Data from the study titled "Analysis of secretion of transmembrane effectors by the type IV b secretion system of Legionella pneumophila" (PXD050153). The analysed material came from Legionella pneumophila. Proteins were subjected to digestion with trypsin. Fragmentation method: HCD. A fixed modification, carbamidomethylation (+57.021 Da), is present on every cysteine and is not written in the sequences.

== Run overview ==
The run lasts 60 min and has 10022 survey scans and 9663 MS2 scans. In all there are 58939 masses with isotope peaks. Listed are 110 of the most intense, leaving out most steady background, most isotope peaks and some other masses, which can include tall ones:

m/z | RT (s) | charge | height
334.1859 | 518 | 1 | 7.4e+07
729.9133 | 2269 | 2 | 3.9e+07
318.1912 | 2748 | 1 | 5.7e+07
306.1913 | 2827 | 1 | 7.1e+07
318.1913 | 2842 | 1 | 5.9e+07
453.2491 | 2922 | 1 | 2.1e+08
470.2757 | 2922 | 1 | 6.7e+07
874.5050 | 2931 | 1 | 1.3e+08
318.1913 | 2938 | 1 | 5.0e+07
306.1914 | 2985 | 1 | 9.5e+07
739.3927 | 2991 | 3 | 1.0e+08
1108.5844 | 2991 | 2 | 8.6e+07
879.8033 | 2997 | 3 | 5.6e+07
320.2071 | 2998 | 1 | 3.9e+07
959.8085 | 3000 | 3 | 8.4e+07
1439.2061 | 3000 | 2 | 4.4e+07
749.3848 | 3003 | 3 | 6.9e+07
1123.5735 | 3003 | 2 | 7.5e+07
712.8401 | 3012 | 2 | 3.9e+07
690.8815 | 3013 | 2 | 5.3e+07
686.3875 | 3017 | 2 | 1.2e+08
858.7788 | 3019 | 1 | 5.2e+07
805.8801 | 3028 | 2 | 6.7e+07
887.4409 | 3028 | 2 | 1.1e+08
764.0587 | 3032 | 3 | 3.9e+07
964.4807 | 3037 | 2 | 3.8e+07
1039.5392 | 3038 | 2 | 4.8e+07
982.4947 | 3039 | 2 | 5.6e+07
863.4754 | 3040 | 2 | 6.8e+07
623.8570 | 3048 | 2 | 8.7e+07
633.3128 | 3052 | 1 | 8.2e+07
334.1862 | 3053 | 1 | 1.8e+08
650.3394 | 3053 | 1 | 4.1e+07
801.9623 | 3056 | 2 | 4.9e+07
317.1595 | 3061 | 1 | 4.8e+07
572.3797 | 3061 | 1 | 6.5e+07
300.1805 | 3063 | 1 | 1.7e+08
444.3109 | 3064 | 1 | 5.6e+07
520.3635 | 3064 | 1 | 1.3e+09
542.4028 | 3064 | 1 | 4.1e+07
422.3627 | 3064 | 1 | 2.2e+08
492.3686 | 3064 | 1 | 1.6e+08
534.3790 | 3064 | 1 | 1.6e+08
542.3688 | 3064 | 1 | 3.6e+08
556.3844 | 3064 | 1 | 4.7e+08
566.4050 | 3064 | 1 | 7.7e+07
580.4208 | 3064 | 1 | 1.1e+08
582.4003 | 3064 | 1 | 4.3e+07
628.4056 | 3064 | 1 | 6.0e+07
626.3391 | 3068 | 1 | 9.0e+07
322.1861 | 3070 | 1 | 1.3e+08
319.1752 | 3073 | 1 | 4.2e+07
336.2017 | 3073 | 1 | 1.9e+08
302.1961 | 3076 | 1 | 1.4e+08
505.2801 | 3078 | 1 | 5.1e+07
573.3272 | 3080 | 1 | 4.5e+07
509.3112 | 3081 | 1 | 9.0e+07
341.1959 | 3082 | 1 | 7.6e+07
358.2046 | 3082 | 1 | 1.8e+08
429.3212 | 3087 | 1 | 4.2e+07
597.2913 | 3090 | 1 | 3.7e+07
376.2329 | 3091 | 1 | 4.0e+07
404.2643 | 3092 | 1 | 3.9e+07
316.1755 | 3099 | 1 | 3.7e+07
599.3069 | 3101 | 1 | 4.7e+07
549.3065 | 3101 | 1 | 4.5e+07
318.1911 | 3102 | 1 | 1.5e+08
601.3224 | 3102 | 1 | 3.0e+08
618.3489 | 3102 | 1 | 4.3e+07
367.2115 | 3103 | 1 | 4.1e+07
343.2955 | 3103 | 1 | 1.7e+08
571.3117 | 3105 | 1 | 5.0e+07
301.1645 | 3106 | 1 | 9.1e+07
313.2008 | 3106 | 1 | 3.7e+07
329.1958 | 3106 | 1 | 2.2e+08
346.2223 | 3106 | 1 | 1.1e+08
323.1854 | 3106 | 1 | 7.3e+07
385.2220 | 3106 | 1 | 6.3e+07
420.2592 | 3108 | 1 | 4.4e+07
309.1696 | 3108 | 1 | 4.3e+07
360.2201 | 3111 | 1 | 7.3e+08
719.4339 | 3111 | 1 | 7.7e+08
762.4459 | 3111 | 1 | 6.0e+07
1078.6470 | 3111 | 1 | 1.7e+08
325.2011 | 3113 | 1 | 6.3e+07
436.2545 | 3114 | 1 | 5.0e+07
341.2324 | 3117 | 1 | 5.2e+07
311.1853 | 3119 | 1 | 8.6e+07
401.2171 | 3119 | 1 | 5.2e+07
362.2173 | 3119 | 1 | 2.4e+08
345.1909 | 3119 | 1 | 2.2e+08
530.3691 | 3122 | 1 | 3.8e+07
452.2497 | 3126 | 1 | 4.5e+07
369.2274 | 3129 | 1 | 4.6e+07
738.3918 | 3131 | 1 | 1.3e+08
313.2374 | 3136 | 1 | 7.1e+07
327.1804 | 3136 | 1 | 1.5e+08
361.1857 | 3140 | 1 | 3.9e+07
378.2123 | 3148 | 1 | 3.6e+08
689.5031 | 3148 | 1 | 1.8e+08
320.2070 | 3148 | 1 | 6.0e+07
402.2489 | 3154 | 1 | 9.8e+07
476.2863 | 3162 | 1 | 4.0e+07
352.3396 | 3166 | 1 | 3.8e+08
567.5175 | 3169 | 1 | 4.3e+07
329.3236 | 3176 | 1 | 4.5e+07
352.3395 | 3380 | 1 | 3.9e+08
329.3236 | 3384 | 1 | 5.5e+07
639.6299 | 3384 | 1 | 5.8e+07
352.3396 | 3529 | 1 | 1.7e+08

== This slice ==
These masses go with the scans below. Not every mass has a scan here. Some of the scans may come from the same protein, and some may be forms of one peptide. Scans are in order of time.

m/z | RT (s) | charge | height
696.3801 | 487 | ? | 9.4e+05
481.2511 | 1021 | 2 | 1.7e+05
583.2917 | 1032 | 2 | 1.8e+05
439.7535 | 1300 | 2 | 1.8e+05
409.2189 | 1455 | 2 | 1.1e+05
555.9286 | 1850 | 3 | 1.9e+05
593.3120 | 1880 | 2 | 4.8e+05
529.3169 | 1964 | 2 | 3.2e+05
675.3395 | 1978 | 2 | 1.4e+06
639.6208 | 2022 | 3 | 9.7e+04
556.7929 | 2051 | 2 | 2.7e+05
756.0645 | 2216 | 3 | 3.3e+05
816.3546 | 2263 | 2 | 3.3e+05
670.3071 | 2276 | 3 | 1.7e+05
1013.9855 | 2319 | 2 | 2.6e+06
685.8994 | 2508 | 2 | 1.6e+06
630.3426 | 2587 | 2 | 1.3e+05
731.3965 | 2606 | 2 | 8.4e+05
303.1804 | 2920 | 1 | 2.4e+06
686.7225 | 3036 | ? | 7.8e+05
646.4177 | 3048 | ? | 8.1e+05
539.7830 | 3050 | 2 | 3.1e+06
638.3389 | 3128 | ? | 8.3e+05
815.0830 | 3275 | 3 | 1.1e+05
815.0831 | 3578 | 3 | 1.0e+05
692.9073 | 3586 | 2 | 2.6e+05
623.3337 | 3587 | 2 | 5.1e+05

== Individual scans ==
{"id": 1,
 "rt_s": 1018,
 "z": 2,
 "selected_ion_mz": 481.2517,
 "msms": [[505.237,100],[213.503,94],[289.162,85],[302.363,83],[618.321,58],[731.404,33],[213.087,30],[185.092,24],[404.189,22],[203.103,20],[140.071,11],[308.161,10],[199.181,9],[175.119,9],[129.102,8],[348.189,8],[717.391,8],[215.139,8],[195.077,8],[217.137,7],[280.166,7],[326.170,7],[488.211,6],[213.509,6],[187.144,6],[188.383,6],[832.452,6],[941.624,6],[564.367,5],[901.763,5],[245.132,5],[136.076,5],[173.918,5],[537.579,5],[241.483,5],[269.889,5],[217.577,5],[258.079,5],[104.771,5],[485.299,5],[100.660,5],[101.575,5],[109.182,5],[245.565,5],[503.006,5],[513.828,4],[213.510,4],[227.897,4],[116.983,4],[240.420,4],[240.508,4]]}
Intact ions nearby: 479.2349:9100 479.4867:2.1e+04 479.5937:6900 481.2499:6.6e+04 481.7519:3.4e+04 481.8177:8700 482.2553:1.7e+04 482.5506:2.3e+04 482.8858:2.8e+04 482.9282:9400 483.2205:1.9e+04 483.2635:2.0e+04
Fragment matches: 175.119 y1, 289.162 y2, 404.189 y3, 505.237 y4, 618.321 y5, 731.404 y6, 832.452 y7, 488.211 y4-NH3, 213.087 b2-H2O, 326.170 b3-H2O, 203.103 a2, 187.144 internal-TL-CO, 215.139 internal-TL
Best candidate: ETLLTDNR
Est. probability: 99%
Other candidates: none in contention
Protein: NADH-quinone oxidoreductase subunit D (nuoD, Q5ZRU1)

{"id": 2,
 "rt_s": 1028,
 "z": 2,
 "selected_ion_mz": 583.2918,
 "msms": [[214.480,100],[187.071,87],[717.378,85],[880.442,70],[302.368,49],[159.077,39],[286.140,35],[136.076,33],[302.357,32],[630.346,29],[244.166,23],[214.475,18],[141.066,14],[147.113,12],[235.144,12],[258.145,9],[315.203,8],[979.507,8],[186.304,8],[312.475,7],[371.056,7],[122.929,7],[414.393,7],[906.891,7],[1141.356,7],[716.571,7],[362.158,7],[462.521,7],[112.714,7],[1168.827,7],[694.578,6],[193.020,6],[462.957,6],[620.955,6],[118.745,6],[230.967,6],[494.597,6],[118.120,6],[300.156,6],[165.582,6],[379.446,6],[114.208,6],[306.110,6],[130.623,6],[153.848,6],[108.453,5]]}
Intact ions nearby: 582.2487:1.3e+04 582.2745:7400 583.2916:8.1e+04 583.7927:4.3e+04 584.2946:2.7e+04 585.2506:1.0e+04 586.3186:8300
Fragment matches: 147.113 y1, 244.166 y2, 315.203 y3, 630.346 y6, 717.378 y7, 880.442 y8, 979.507 y9, 187.071 b2, 286.140 b3, 159.077 a2, 258.145 a3, 300.156 internal-VEA, 136.076 imm. Y
Best candidate: GEVYSSVEAPK
Est. probability: 99%
Other candidates: none in contention
Protein: NADH-quinone oxidoreductase subunit D (nuoD, Q5ZRU1)

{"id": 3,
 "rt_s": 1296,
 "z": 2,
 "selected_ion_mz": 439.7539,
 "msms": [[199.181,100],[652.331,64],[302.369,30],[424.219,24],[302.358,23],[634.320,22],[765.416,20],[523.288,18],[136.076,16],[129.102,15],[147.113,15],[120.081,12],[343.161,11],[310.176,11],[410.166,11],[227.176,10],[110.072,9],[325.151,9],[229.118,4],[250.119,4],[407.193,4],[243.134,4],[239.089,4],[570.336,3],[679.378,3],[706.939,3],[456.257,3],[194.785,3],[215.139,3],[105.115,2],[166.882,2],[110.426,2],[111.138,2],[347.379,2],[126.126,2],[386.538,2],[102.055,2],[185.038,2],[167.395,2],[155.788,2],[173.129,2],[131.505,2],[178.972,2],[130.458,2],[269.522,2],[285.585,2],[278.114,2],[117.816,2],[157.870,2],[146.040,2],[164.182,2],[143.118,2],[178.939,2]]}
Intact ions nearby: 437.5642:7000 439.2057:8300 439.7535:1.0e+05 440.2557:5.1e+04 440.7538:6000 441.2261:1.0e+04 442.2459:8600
Fragment matches: 147.113 y1, 310.176 y2, 424.219 y3, 523.288 y4, 652.331 y5, 765.416 y6, 227.176 b2, 129.102 y1-H2O, 407.193 y3-NH3, 634.320 y5-H2O, 199.181 a2, 215.139 internal-IE-CO, 229.118 internal-EV, 243.134 internal-IE, 250.119 internal-NY-CO, 278.114 internal-NY, 325.151 internal-EVN-H2O, 343.161 internal-EVN, 102.055 imm. E, 136.076 imm. Y
Best candidate: LIEVNYK
Est. probability: 99%
Other candidates: none in contention
Protein: Membrane protein insertase YidC (yidC, Q5ZR81)

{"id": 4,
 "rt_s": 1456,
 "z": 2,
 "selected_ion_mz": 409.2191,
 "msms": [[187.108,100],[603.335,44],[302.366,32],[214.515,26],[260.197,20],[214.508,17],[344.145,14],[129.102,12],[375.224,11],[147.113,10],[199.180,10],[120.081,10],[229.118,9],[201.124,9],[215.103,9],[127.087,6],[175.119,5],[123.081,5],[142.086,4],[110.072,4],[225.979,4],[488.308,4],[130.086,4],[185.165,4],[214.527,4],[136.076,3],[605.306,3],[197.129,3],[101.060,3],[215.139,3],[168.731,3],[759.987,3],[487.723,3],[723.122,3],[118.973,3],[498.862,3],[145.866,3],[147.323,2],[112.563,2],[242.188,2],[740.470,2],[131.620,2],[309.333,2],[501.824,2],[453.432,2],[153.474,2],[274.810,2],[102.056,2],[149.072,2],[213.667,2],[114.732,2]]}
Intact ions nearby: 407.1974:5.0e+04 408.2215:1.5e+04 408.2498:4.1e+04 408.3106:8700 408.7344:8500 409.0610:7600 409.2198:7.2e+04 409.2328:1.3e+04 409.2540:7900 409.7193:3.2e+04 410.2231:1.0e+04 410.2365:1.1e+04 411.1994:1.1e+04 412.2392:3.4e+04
Fragment matches: 147.113 y1, 260.197 y2, 375.224 y3, 488.308 y4, 603.335 y5, 215.103 b2, 129.102 y1-H2O, 130.086 y1-NH3, 242.188 y2-H2O, 187.108 a2, 201.124 internal-DI-CO, 229.118 internal-DI, 344.145 internal-DID
Best candidate: DVDIDLK
Est. probability: 99%
Other candidates: none in contention
Protein: Membrane protein insertase YidC (yidC, Q5ZR81)

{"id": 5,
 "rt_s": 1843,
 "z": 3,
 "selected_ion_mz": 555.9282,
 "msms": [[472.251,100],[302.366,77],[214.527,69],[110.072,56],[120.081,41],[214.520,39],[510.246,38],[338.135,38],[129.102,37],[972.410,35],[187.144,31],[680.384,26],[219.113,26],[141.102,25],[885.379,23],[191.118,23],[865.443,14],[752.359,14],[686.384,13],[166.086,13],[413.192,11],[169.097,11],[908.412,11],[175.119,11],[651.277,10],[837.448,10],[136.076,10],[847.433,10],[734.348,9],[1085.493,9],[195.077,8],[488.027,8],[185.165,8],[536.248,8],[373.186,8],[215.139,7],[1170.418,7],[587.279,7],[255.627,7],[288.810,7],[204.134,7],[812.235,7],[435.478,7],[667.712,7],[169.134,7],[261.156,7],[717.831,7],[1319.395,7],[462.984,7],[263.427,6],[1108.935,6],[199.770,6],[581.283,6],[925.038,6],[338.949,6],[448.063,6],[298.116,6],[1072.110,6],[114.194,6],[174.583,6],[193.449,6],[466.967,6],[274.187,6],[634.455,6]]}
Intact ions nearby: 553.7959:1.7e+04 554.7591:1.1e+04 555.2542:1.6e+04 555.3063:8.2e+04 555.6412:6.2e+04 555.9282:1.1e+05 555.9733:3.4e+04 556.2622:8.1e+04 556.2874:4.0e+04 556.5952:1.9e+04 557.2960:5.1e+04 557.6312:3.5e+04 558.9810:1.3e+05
Fragment matches: 175.119 y1, 274.187 y2, 536.248 y4, 651.277 y5, 885.379 y7, 972.410 y8, 1085.493 y9, 169.097 b2, 373.186 b4, 581.283 b6, 587.279 y5-CH4SO, 734.348 y6-CH4SO, 908.412 y8-CH4SO, 141.102 a2, 413.192 internal-GFAH, 510.246 internal-PGFAH, 110.072 imm. H, 120.081 imm. F
Best candidate: APGFAHLSSFDDM[Oxidation]VR
Est. probability: 99%
Other candidates: none in contention
Protein: NADH-quinone oxidoreductase subunit D (nuoD, Q5ZRU1)
Probable second peptide in the scan: LAEHVDSLITIPNNK (3+), giving 261.156 y2, 472.251 y4, 686.384 y6, 752.359 b7, 865.443 b8

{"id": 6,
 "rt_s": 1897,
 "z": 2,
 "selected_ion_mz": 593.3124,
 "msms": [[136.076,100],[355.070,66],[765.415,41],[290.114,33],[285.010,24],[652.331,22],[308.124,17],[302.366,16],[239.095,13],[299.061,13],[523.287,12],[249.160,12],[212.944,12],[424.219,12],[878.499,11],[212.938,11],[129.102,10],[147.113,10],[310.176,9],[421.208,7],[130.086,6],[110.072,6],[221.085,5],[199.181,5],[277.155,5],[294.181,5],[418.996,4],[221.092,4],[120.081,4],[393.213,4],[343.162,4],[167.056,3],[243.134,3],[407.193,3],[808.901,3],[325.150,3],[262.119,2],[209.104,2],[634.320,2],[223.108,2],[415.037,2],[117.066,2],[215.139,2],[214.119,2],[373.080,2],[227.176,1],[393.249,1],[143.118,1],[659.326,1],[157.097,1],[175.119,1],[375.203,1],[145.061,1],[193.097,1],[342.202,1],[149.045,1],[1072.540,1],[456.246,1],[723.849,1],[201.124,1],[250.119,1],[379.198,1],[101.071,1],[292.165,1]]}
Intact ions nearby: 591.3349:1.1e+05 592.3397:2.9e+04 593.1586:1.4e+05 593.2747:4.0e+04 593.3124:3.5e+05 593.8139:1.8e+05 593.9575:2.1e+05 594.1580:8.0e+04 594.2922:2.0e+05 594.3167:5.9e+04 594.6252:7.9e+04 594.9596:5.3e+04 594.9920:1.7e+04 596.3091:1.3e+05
Compared with scan 3, the neutral mass is about 307.12 Da heavier. The peaks in common include that scan's y1, y2, y3, y4, y5 and y6.
Fragment matches: 147.113 y1, 310.176 y2, 424.219 y3, 523.287 y4, 652.331 y5, 765.415 y6, 878.499 y7, 145.061 b2, 308.124 b3, 421.208 b4, 129.102 y1-H2O, 130.086 y1-NH3, 292.165 y2-H2O, 407.193 y3-NH3, 634.320 y5-H2O, 290.114 b3-H2O, 117.066 a2, 393.213 a4, 199.181 internal-LI-CO, 214.119 internal-VN, 215.139 internal-IE-CO, 227.176 internal-LI, 243.134 internal-IE, 249.160 internal-YL-CO, 277.155 internal-YL, 325.150 internal-EVN-H2O, 342.202 internal-IEV, 343.162 internal-EVN, 456.246 internal-IEVN, 136.076 imm. Y
Best candidate: GSYLIEVNYK
Est. probability: 99%
Other candidates: none in contention
Protein: Membrane protein insertase YidC (yidC, Q5ZR81)

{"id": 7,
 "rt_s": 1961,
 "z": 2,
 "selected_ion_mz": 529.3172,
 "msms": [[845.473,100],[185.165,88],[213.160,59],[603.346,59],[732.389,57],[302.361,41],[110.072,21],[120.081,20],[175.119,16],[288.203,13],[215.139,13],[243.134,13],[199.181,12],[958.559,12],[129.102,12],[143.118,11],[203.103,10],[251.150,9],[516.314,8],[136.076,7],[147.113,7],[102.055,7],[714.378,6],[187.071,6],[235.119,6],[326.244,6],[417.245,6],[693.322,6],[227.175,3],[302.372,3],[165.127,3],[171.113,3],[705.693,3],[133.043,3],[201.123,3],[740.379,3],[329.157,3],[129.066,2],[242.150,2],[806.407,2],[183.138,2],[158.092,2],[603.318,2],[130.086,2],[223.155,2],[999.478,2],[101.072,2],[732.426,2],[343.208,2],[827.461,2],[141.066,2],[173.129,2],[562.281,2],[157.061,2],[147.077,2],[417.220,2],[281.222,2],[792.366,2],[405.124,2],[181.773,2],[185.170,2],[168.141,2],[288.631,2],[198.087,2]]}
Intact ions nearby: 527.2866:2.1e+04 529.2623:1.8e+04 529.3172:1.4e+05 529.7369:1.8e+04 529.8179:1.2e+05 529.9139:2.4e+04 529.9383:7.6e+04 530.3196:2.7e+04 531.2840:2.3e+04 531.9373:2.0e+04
Fragment matches: 175.119 y1, 288.203 y2, 417.245 y3, 516.314 y4, 603.346 y5, 732.389 y6, 845.473 y7, 958.559 y8, 213.160 b2, 326.244 b3, 158.092 y1-NH3, 714.378 y6-H2O, 827.461 y7-H2O, 185.165 a2, 199.181 internal-LL-CO, 215.139 internal-LE-CO, 227.175 internal-LL, 243.134 internal-LE, 102.055 imm. E
Best candidate: VLLESVELR
Est. probability: 99%
Other candidates: none in contention
Protein: Membrane protein insertase YidC (yidC, Q5ZR81)

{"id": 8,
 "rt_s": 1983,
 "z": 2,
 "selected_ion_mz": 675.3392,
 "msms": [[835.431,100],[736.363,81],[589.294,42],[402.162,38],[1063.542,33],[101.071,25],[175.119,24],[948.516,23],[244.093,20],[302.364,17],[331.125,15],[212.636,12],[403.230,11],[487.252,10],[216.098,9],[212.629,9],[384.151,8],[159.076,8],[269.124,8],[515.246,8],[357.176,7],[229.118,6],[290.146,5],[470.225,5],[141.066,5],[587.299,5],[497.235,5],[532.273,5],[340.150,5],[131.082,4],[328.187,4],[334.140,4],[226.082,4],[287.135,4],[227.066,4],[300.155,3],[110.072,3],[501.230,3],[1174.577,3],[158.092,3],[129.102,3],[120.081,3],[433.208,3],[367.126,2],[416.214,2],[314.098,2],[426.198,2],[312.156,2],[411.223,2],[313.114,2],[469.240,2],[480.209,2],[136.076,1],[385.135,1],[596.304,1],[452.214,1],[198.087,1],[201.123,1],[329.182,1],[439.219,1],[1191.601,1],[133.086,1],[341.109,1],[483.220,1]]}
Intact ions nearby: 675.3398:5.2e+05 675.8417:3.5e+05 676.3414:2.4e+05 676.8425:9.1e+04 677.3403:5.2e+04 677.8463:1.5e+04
Fragment matches: 175.119 y1, 290.146 y2, 403.230 y3, 532.273 y4, 589.294 y5, 736.363 y6, 835.431 y7, 948.516 y8, 1063.542 y9, 1191.601 y10, 596.304 y10(2+), 159.076 b2, 287.135 b3, 402.162 b4, 515.246 b5, 158.092 y1-NH3, 1174.577 y10-NH3, 587.299 y10-H2O(2+), 141.066 b2-H2O, 269.124 b3-H2O, 384.151 b4-H2O, 385.135 b4-NH3, 497.235 b5-H2O, 131.082 a2, 487.252 a5, 198.087 internal-SQ-H2O, 201.123 internal-DI-CO, 216.098 internal-SQ, 229.118 internal-DI, 244.093 internal-QD, 300.155 internal-GEI, 313.114 internal-SQD-H2O, 328.187 internal-DIV, 331.125 internal-SQD, 334.140 internal-FGE, 357.176 internal-QDI, 433.208 internal-VFGE, 101.071 imm. Q, 120.081 imm. F
Best candidate: ASQDIVFGEIDR
Est. probability: 99%
Other candidates: none in contention
Protein: NADH-quinone oxidoreductase subunit D (nuoD, Q5ZRU1)

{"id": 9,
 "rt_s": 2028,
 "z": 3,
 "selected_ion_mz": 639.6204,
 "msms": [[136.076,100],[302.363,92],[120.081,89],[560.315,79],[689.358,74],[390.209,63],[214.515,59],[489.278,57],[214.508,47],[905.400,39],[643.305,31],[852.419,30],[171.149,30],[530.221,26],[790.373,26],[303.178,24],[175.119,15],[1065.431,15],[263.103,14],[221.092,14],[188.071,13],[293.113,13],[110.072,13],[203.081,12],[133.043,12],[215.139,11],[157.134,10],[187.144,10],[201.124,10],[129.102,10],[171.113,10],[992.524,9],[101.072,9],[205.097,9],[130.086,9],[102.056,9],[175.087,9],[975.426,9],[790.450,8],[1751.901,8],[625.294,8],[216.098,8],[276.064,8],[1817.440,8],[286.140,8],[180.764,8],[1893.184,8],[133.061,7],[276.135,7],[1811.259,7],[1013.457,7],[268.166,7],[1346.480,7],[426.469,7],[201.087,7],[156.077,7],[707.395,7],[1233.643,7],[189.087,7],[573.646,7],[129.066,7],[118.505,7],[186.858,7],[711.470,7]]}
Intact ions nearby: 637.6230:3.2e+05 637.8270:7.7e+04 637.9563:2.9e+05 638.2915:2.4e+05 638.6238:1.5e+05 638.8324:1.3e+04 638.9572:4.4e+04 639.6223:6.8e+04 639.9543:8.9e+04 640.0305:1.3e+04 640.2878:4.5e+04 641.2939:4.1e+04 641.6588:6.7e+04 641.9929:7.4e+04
Fragment matches: 175.119 y1, 303.178 y3, 390.209 y4, 489.278 y5, 560.315 y6, 689.358 y7, 852.419 y8, 530.221 b4, 643.305 b5, 790.373 b6, 905.400 b7, 1065.431 b8, 625.294 b5-H2O, 102.056 a1, 101.072 internal-GA-CO, 129.066 internal-GA, 171.113 internal-AV, 201.087 internal-EA, 216.098 internal-SGA, 263.103 internal-FD, 276.064 internal-DC, 293.113 internal-YE, 120.081 imm. F, 133.043 imm. C(cam), 136.076 imm. Y
Best candidate: EREDLFDCYEAVSGAR
Est. probability: 99%
Other candidates: none in contention
Protein: NADH-quinone oxidoreductase subunit D (nuoD, Q5ZRU1)

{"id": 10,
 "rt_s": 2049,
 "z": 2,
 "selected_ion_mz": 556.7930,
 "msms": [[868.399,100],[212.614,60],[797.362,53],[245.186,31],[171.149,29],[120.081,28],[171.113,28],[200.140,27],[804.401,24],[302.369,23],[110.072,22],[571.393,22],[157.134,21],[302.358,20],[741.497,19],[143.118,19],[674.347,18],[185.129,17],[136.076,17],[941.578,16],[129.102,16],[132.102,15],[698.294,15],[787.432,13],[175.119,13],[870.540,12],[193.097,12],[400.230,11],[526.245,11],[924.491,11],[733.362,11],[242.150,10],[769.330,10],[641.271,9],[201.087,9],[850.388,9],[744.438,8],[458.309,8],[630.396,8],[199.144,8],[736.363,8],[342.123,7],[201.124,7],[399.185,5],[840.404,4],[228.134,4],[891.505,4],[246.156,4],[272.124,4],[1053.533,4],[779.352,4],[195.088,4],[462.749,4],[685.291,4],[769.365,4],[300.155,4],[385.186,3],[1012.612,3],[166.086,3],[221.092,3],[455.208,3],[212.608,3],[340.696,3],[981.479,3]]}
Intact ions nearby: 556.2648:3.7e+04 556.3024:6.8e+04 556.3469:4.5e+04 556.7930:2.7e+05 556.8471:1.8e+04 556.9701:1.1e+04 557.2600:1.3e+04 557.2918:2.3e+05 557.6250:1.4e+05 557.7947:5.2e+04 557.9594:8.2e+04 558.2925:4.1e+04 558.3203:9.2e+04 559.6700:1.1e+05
Fragment matches: 132.102 y1, 245.186 y2, 195.088 b2, 342.123 b3, 455.208 b4, 526.245 b5, 641.271 b6, 698.294 b7, 797.362 b8, 399.185 b8(2+), 868.399 b9, 981.479 b10, 733.362 b8-CH4SO, 779.352 b8-H2O, 804.401 b9-CH4SO, 850.388 b9-H2O, 769.365 a8, 840.404 a9, 228.134 internal-GVA, 272.124 internal-DGV, 300.155 internal-LAD, 110.072 imm. H
Best candidate: GHM[Oxidation]LADGVAIL
Est. probability: 99%
Other candidates: none in contention
Protein: NADH-quinone oxidoreductase subunit D (nuoD, Q5ZRU1)

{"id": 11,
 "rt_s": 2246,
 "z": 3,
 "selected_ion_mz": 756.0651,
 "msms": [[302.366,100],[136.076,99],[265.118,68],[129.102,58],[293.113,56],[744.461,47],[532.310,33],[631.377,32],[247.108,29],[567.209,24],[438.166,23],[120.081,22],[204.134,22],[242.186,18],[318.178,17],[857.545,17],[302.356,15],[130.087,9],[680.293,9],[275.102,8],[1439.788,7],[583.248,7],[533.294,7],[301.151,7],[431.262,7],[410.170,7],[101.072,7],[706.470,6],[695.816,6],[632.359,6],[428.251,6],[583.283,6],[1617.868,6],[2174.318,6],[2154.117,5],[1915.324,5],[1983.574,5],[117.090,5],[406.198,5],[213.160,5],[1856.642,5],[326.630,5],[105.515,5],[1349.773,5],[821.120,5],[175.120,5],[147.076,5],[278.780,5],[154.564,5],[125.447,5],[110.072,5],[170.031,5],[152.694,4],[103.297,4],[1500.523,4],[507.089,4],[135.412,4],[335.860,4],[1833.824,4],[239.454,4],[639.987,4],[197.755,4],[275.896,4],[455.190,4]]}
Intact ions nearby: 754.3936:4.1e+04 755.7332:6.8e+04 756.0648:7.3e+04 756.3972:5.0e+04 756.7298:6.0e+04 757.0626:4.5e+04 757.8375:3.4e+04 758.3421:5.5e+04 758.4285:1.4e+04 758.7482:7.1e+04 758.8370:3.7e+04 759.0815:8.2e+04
Fragment matches: 204.134 y2, 318.178 y3, 431.262 y4, 532.310 y5, 631.377 y6, 744.461 y7, 857.545 y8, 1439.788 y13, 293.113 b2, 129.102 y1-H2O, 130.087 y1-NH3, 301.151 y3-NH3, 275.102 b2-H2O, 438.166 b3-H2O, 567.209 b4-H2O, 680.293 b5-H2O, 695.816 b11-H2O(2+), 265.118 a2, 213.160 internal-IV, 242.186 internal-LK, 406.198 internal-YEL, 428.251 internal-VTLN, 455.190 internal-PDQN, 583.248 internal-PDQNQ, 101.072 imm. Q, 136.076 imm. Y
Best candidate: EYYELKPDQNQLIVTLNGK picked at isotope +1
Est. probability: 99%
Other candidates: none in contention
Protein: Membrane protein insertase YidC (yidC, Q5ZR81)

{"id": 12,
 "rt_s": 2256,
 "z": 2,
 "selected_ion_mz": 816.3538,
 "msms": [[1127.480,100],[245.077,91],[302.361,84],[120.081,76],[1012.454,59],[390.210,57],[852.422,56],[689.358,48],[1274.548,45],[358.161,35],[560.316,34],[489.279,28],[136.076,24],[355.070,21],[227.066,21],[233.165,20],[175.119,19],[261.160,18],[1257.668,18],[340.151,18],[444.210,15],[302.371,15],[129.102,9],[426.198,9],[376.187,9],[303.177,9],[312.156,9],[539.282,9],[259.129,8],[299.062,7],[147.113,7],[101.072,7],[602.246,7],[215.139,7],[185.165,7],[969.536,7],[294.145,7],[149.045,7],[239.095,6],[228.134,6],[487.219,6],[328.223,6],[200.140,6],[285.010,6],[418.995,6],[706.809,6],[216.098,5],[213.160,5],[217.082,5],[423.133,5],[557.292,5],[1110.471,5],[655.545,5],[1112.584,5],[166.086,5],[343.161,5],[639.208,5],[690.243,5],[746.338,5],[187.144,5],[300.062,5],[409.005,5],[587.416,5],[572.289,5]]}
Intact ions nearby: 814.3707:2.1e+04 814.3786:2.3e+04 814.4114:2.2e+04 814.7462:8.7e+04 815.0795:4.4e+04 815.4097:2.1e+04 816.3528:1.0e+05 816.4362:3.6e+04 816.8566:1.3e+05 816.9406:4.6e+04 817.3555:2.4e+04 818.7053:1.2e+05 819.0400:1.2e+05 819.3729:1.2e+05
Compared with scan 9, this peptide measures about 285.15 Da lighter. The peaks in common include scan 9's y1, y3, y4, y5, y6, y7 and y8. Moved by the same mass: scan 9's b4 to 245.077 (b2 here), b5 to 358.161 (b3 here).
Fragment matches: 175.119 y1, 303.177 y3, 390.210 y4, 489.279 y5, 560.316 y6, 689.358 y7, 852.422 y8, 1012.454 y9, 1127.480 y10, 1274.548 y11, 245.077 b2, 358.161 b3, 227.066 b2-H2O, 340.151 b3-H2O, 487.219 b4-H2O, 602.246 b5-H2O, 217.082 a2, 216.098 internal-SGA, 233.165 internal-LF-CO, 261.160 internal-LF, 376.187 internal-DLF, 423.133 internal-FDC, 120.081 imm. F, 136.076 imm. Y
Best candidate: EDLFDCYEAVSGAR
Est. probability: 99%
Other candidates: none in contention
Protein: NADH-quinone oxidoreductase subunit D (nuoD, Q5ZRU1)

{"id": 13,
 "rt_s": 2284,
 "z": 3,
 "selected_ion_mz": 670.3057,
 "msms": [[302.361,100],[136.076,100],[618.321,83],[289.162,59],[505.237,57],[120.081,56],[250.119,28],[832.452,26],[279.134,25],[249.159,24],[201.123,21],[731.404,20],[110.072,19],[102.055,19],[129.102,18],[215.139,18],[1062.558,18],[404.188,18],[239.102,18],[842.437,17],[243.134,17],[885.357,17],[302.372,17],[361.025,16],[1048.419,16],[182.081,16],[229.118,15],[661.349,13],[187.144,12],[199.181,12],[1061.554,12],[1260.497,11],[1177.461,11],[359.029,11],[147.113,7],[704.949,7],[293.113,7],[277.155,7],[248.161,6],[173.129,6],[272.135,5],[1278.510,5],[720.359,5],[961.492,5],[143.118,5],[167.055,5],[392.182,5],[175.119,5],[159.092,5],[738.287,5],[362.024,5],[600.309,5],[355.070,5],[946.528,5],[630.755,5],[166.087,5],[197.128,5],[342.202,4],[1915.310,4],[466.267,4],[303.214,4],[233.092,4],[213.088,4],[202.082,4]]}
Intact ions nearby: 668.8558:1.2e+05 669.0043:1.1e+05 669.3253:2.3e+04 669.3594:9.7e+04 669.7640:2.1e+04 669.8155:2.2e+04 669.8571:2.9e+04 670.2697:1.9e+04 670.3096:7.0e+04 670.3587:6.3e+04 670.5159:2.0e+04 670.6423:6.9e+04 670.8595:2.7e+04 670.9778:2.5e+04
Against scan 1, this peptide measures about 1047.41 Da heavier. Shared peaks include scan 1's y1, y2, y3, y4, y5, y6 and y7.
Fragment matches: 175.119 y1, 289.162 y2, 404.188 y3, 505.237 y4, 618.321 y5, 731.404 y6, 832.452 y7, 961.492 y8, 885.357 b7, 1048.419 b8, 1177.461 b9, 1278.510 b10, 272.135 y2-NH3, 600.309 y5-H2O, 1260.497 b10-H2O, 630.755 b10-H2O(2+), 187.144 internal-TL-CO, 197.128 internal-TL-H2O, 215.139 internal-TL, 293.113 internal-EY, 738.287 internal-PHCVDE, 102.055 imm. E, 110.072 imm. H, 120.081 imm. F, 136.076 imm. Y
Best candidate: FPHCVDEYETLLTDNR
Est. probability: 99%
Other candidates: none in contention
Protein: NADH-quinone oxidoreductase subunit D (nuoD, Q5ZRU1)

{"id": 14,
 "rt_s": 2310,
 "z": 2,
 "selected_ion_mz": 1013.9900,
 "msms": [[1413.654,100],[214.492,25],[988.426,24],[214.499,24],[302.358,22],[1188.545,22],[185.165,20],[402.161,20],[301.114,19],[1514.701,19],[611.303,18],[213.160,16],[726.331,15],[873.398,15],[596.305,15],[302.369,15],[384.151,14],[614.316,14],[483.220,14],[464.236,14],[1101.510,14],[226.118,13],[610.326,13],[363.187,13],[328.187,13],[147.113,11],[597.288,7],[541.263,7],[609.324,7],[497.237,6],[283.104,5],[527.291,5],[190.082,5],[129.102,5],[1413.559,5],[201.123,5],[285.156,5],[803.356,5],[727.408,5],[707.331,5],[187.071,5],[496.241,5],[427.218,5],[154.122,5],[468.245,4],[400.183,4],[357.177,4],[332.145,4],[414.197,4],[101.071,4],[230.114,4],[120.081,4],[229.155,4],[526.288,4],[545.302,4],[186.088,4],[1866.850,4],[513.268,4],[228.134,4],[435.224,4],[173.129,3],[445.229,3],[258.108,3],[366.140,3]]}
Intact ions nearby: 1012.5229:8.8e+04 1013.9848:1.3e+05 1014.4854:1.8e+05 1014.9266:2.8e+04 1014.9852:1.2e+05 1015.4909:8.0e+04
Fragment matches: 147.113 y1, 363.187 y3, 464.236 y4, 611.303 y5, 726.331 y6, 873.398 y7, 988.426 y8, 1101.510 y9, 1188.545 y10, 1413.654 y12, 707.331 y12(2+), 1514.701 y13, 213.160 b2, 328.187 b3, 513.268 b5, 614.316 b6, 129.102 y1-H2O, 496.241 b5-NH3, 596.305 b6-H2O, 597.288 b6-NH3, 185.165 a2, 173.129 internal-SL-CO, 186.088 internal-GQ, 201.123 internal-SL, 226.118 internal-PQ, 230.114 internal-QT, 301.114 internal-DGQ, 402.161 internal-DGQT, 414.197 internal-LDGQ, 541.263 internal-PQSLD, 101.071 imm. Q, 120.081 imm. F
Best candidate: VLDGQTPQSLDFDFTSEK
Est. probability: 99%
Other candidates: none in contention
Protein: Membrane protein insertase YidC (yidC, Q5ZR81)

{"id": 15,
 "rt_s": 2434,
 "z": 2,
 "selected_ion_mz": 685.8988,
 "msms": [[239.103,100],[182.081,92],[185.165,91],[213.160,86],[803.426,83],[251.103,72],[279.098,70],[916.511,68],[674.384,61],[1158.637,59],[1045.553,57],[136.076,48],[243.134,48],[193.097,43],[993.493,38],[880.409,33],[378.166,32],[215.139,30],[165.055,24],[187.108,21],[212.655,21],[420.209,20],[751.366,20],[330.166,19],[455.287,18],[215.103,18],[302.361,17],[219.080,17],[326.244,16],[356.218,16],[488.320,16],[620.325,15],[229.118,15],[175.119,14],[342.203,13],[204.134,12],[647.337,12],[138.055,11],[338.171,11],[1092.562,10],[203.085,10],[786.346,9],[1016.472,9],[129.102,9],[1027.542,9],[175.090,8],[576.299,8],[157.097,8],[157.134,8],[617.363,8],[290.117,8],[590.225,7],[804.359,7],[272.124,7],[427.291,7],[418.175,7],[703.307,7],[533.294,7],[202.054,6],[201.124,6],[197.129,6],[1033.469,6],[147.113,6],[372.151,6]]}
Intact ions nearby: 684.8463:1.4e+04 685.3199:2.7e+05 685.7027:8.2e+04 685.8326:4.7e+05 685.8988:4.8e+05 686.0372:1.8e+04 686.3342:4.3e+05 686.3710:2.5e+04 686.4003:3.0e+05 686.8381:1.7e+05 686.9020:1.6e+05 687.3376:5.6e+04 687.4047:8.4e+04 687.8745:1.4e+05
Fragment matches: 175.119 y1, 488.320 y4, 617.363 y5, 674.384 y6, 803.426 y7, 916.511 y8, 1045.553 y9, 1158.637 y10, 213.160 b2, 326.244 b3, 455.287 b4, 1027.542 y9-H2O, 185.165 a2, 427.291 a4, 342.203 internal-VLE, 356.218 internal-LEL
Best candidate: LVLELEGETIVR
Est. probability: 99%
Other candidates: none in contention
Protein: NADH-quinone oxidoreductase subunit D (nuoD, Q5ZRU1)
Probable second peptide in the scan: DYVIEMSLSEGK (2+), giving 147.113 y1, 204.134 y2, 279.098 b2, 378.166 b3, 420.209 y4, 533.294 y5, 620.325 y6, 751.366 y7, 880.409 y8, 993.493 y9, 1092.562 y10

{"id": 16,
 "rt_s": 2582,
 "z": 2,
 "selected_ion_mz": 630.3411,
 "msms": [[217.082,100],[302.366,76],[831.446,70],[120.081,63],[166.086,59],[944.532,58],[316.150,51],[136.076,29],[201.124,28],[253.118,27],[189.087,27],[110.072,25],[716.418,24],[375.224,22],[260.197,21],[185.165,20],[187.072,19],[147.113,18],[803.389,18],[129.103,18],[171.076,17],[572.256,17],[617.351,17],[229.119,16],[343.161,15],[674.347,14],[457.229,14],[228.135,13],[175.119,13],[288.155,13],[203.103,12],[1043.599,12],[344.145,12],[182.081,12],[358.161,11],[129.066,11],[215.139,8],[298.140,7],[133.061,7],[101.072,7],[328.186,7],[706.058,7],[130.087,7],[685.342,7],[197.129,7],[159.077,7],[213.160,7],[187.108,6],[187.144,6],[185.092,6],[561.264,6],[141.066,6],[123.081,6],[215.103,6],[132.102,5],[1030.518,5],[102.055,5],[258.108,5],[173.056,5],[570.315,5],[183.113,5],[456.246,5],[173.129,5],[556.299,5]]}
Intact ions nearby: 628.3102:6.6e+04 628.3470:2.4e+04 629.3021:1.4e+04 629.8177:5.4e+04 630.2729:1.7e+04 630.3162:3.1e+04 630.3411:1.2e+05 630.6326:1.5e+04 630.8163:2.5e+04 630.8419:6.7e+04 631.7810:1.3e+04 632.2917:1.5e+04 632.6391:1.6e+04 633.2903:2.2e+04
Fragment matches: no assignments
Best candidate: no peptide assigned

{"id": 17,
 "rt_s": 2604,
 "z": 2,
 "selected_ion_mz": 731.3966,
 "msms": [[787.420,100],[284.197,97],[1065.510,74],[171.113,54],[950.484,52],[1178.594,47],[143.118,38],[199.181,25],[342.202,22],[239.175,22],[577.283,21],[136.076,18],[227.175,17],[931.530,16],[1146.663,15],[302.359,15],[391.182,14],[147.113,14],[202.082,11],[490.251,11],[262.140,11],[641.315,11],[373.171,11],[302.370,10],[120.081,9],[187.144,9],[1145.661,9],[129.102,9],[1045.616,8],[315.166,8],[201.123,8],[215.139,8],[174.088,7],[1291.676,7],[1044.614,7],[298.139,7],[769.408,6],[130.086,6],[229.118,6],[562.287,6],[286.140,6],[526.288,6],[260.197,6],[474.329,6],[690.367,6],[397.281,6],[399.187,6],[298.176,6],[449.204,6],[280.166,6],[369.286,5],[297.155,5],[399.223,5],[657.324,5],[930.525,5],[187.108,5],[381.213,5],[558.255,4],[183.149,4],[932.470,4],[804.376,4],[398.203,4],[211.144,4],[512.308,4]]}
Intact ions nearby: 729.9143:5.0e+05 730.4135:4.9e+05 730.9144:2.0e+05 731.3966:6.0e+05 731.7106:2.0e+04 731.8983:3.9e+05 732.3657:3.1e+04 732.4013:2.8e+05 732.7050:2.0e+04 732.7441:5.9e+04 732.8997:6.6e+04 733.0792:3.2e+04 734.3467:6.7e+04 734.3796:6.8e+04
Fragment matches: 147.113 y1, 262.140 y2, 391.182 y3, 490.251 y4, 577.283 y5, 690.367 y6, 787.420 y7, 950.484 y8, 1065.510 y9, 1178.594 y10, 1291.676 y11, 171.113 b2, 284.197 b3, 397.281 b4, 512.308 b5, 129.102 y1-H2O, 130.086 y1-NH3, 373.171 y3-H2O, 769.408 y7-H2O, 932.470 y8-H2O, 143.118 a2, 369.286 a4, 183.149 internal-PL-CO, 187.108 internal-SV, 199.181 internal-LL-CO, 201.123 internal-LS, 211.144 internal-PL, 227.175 internal-LL, 229.118 internal-LD, 280.166 internal-PLS-H2O, 298.176 internal-PLS, 342.202 internal-LLD, 526.288 internal-PLSVE, 641.315 internal-PLSVED, 136.076 imm. Y
Best candidate: GLLLDYPLSVEDK
Est. probability: 99%
Other candidates: none in contention
Protein: Membrane protein insertase YidC (yidC, Q5ZR81)

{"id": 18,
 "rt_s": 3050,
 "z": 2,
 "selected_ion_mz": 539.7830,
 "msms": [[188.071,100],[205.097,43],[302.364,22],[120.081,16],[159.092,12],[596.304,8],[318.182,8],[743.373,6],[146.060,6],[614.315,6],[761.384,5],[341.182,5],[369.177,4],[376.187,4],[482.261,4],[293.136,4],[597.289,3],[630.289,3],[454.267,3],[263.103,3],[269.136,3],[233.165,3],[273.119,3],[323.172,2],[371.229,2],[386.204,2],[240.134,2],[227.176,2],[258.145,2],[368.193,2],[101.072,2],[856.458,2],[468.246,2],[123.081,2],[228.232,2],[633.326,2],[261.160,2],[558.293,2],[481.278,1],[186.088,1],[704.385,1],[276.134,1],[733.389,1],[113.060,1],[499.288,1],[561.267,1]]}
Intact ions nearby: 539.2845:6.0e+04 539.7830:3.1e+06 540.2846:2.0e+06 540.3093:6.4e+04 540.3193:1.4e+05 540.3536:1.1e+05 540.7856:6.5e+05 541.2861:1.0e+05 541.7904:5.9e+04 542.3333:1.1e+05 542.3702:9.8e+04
Fragment matches: 205.097 y1, 318.182 y2, 186.088 b2, 273.119 b3, 386.204 b4, 499.288 b5, 614.315 b6, 761.384 b7, 368.193 b4-H2O, 369.177 b4-NH3, 481.278 b5-H2O, 482.261 b5-NH3, 596.304 b6-H2O, 597.289 b6-NH3, 743.373 b7-H2O, 856.458 b8-H2O, 101.072 a1, 733.389 a7, 227.176 internal-LL, 233.165 internal-FL-CO, 240.134 internal-GSL-H2O, 258.145 internal-GSL, 261.160 internal-FL, 263.103 internal-DF, 371.229 internal-GSLL, 376.187 internal-LDF, 120.081 imm. F, 159.092 imm. W
Best candidate: QGSLLDFLW
Est. probability: 99%
Other candidates: none in contention
Protein: NADH-quinone oxidoreductase subunit D (nuoD, Q5ZRU1)

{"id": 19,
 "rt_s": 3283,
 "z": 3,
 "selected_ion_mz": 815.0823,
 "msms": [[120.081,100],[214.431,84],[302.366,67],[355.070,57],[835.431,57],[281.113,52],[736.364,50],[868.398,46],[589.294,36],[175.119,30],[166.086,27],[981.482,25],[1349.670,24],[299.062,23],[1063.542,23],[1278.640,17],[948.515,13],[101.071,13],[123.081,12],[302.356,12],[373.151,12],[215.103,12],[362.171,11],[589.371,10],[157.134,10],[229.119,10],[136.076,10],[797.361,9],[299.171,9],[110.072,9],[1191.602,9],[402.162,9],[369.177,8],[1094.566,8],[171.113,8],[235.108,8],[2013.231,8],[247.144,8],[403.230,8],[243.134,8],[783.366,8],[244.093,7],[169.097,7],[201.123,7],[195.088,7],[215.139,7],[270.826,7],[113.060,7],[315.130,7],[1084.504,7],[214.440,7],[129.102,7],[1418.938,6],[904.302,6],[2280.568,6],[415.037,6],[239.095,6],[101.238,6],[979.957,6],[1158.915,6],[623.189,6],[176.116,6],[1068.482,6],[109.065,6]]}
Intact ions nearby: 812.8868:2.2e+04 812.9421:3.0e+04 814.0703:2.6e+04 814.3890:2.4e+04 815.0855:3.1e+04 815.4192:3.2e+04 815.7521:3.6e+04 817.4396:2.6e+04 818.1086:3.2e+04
Relative to scan 10, the neutral mass is about 1330.65 Da heavier. Shared peaks include that scan's b2, b8, b9 and b10.
Fragment matches: 175.119 y1, 403.230 y3, 589.294 y5, 736.364 y6, 835.431 y7, 948.515 y8, 1063.542 y9, 1191.602 y10, 1278.640 y11, 1349.670 y12, 195.088 b2, 797.361 b8, 868.398 b9, 981.482 b10, 1094.566 b11, 171.113 internal-VA, 201.123 internal-DI-CO, 215.139 internal-EI-CO, 229.119 internal-DI, 243.134 internal-EI, 244.093 internal-QD, 247.144 internal-VF, 402.162 internal-ASQD, 101.071 imm. Q, 110.072 imm. H, 120.081 imm. F
Best candidate: GHM[Oxidation]LADGVAILASQDIVFGEIDR
Est. probability: 99%
Other candidates: none in contention
Protein: NADH-quinone oxidoreductase subunit D (nuoD, Q5ZRU1)

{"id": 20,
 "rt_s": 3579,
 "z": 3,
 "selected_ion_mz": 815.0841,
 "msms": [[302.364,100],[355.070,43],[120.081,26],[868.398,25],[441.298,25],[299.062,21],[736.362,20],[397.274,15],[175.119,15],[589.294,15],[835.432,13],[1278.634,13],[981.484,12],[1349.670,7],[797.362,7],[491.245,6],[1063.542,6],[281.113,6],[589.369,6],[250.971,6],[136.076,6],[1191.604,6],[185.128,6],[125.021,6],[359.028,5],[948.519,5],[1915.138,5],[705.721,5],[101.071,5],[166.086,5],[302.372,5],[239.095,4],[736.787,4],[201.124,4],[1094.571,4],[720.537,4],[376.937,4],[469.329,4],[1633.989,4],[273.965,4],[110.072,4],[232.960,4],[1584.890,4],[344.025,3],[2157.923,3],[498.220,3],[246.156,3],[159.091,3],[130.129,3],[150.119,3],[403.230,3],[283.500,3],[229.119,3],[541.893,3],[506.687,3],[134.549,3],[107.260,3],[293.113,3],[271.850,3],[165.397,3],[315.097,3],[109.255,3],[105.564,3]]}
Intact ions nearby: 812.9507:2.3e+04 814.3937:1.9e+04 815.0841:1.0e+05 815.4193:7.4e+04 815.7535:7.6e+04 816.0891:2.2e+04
The same precursor as scan 19, but 5 min later. The peaks in common include scan 19's y5, y6, y7, y8, y9, y10, y11 and y12.
Fragment matches: 175.119 y1, 403.230 y3, 589.294 y5, 736.362 y6, 835.432 y7, 948.519 y8, 1063.542 y9, 1191.604 y10, 1278.634 y11, 1349.670 y12, 797.362 b8, 868.398 b9, 981.484 b10, 491.245 b10(2+), 1094.571 b11, 101.071 imm. Q, 110.072 imm. H, 120.081 imm. F
Best candidate: GHM[Oxidation]LADGVAILASQDIVFGEIDR
Est. probability: 99%
Other candidates: none in contention
Protein: NADH-quinone oxidoreductase subunit D (nuoD, Q5ZRU1)

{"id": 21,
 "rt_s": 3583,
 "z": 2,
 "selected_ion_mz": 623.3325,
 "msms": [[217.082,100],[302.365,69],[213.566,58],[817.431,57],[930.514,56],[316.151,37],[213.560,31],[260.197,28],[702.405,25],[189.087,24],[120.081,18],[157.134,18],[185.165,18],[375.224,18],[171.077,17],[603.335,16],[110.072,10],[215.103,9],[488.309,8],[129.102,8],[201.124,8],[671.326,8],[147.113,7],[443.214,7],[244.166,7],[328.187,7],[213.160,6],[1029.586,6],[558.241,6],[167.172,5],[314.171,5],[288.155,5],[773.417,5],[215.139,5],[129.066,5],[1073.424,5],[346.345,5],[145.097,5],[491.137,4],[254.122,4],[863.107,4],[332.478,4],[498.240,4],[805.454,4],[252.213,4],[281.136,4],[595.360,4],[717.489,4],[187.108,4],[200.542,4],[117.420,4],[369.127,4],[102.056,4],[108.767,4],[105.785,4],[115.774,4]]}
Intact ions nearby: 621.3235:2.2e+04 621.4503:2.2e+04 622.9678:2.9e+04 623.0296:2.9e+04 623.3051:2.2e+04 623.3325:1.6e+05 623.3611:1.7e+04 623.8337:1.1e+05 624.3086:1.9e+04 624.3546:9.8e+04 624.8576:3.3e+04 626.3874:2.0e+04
Relative to scan 4, the neutral mass is about 428.23 Da heavier. Recurring here: scan 4's y1, y2, y3, y4 and y5.
Fragment matches: 147.113 y1, 260.197 y2, 375.224 y3, 488.309 y4, 603.335 y5, 702.405 y6, 817.431 y7, 930.514 y8, 1029.586 y9, 217.082 b2, 316.151 b3, 129.102 y1-H2O, 189.087 a2, 288.155 a3, 185.165 internal-VL-CO, 187.108 internal-DV-CO, 213.160 internal-VL, 215.103 internal-DV, 328.187 internal-DVL, 443.214 internal-DVLD
Best candidate: TDVLDVDIDLK
Est. probability: 99%
Other candidates: none in contention
Protein: Membrane protein insertase YidC (yidC, Q5ZR81)

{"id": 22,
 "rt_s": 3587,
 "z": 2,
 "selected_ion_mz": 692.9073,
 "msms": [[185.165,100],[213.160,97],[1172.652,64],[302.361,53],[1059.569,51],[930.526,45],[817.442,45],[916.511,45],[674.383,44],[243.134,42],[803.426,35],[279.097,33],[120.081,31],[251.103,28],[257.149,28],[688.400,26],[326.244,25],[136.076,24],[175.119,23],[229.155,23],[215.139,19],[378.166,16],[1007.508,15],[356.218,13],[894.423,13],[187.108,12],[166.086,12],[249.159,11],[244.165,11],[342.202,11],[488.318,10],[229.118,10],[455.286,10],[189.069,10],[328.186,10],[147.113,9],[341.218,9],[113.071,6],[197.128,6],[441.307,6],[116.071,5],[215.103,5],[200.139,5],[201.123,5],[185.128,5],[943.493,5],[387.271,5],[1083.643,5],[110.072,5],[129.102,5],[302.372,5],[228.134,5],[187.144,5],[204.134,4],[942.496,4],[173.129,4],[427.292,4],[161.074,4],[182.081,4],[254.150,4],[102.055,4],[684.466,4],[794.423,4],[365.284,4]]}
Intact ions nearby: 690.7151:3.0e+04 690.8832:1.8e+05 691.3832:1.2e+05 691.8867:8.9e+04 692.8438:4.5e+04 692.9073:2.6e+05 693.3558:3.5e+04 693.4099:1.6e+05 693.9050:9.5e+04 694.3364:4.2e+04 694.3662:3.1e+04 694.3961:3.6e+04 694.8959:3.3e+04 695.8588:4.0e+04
Relative to scan 15, the neutral mass is about 14.02 Da heavier. Recurring here: that scan's b2, b3, b4, y1, y4 and y6. Shifted by that mass: that scan's y7 to 817.442, y8 to 930.526, y9 to 1059.569, y10 to 1172.652.
Fragment matches: 175.119 y1, 387.271 y3, 488.318 y4, 674.383 y6, 817.442 y7, 930.526 y8, 1059.569 y9, 1172.652 y10, 213.160 b2, 326.244 b3, 455.286 b4, 185.165 a2, 427.292 a4, 187.144 internal-TI-CO, 197.128 internal-TI-H2O, 215.139 internal-TI, 229.155 internal-LE[Methyl]-CO, 243.134 internal-LE, 257.149 internal-LE[Methyl], 342.202 internal-VLE, 356.218 internal-LEL, 102.055 imm. E
Best candidate: LVLELE[Methyl]GETIVR
Est. probability: 65%
Other candidates: LVLELEGE[Methyl]TIVR [20%]
Protein: NADH-quinone oxidoreductase subunit D (nuoD, Q5ZRU1)

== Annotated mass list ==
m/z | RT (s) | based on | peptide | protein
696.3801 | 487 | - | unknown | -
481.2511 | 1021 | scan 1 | ETLLTDNR | nuoD
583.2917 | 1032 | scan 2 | GEVYSSVEAPK | nuoD
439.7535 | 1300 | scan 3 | LIEVNYK | yidC
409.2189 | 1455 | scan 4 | DVDIDLK | yidC
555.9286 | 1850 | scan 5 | APGFAHLSSFDDM[Oxidation]VR | nuoD
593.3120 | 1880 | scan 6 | GSYLIEVNYK | yidC
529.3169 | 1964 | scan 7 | VLLESVELR | yidC
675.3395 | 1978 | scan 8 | ASQDIVFGEIDR | nuoD
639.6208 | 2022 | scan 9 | EREDLFDCYEAVSGAR | nuoD
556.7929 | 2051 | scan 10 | GHM[Oxidation]LADGVAIL | nuoD
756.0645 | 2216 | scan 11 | EYYELKPDQNQLIVTLNGK picked at isotope +1 | yidC
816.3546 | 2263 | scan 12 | EDLFDCYEAVSGAR | nuoD
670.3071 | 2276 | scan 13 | FPHCVDEYETLLTDNR | nuoD
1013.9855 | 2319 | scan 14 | VLDGQTPQSLDFDFTSEK | yidC
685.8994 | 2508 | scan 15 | LVLELEGETIVR | nuoD
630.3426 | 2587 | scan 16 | unknown | -
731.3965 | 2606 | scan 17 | GLLLDYPLSVEDK | yidC
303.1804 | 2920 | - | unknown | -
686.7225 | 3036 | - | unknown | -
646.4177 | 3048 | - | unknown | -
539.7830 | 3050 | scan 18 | QGSLLDFLW | nuoD
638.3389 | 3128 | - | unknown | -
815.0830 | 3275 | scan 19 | GHM[Oxidation]LADGVAILASQDIVFGEIDR | nuoD
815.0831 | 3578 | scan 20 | GHM[Oxidation]LADGVAILASQDIVFGEIDR | nuoD
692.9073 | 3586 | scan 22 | LVLELE[Methyl]GETIVR (site uncertain) | nuoD
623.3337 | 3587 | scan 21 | TDVLDVDIDLK | yidC

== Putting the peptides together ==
- Scans 1, 2, 5, 8, 9, 10, 12, 13, 15, 18, 19, 20 and 22: 11 peptides of NADH-quinone oxidoreductase subunit D (nuoD, Q5ZRU1). These scans cover residues 24-35, 133-148, 189-197, 203-218, 348-358 and 380-417 of its 417 residues.
- Scans 3, 4, 6, 7, 11, 14, 17 and 21: 8 peptides of Membrane protein insertase YidC (yidC, Q5ZR81). These scans cover residues 79-89, 96-108, 131-167, 183-192 and 447-455 of its 556 residues.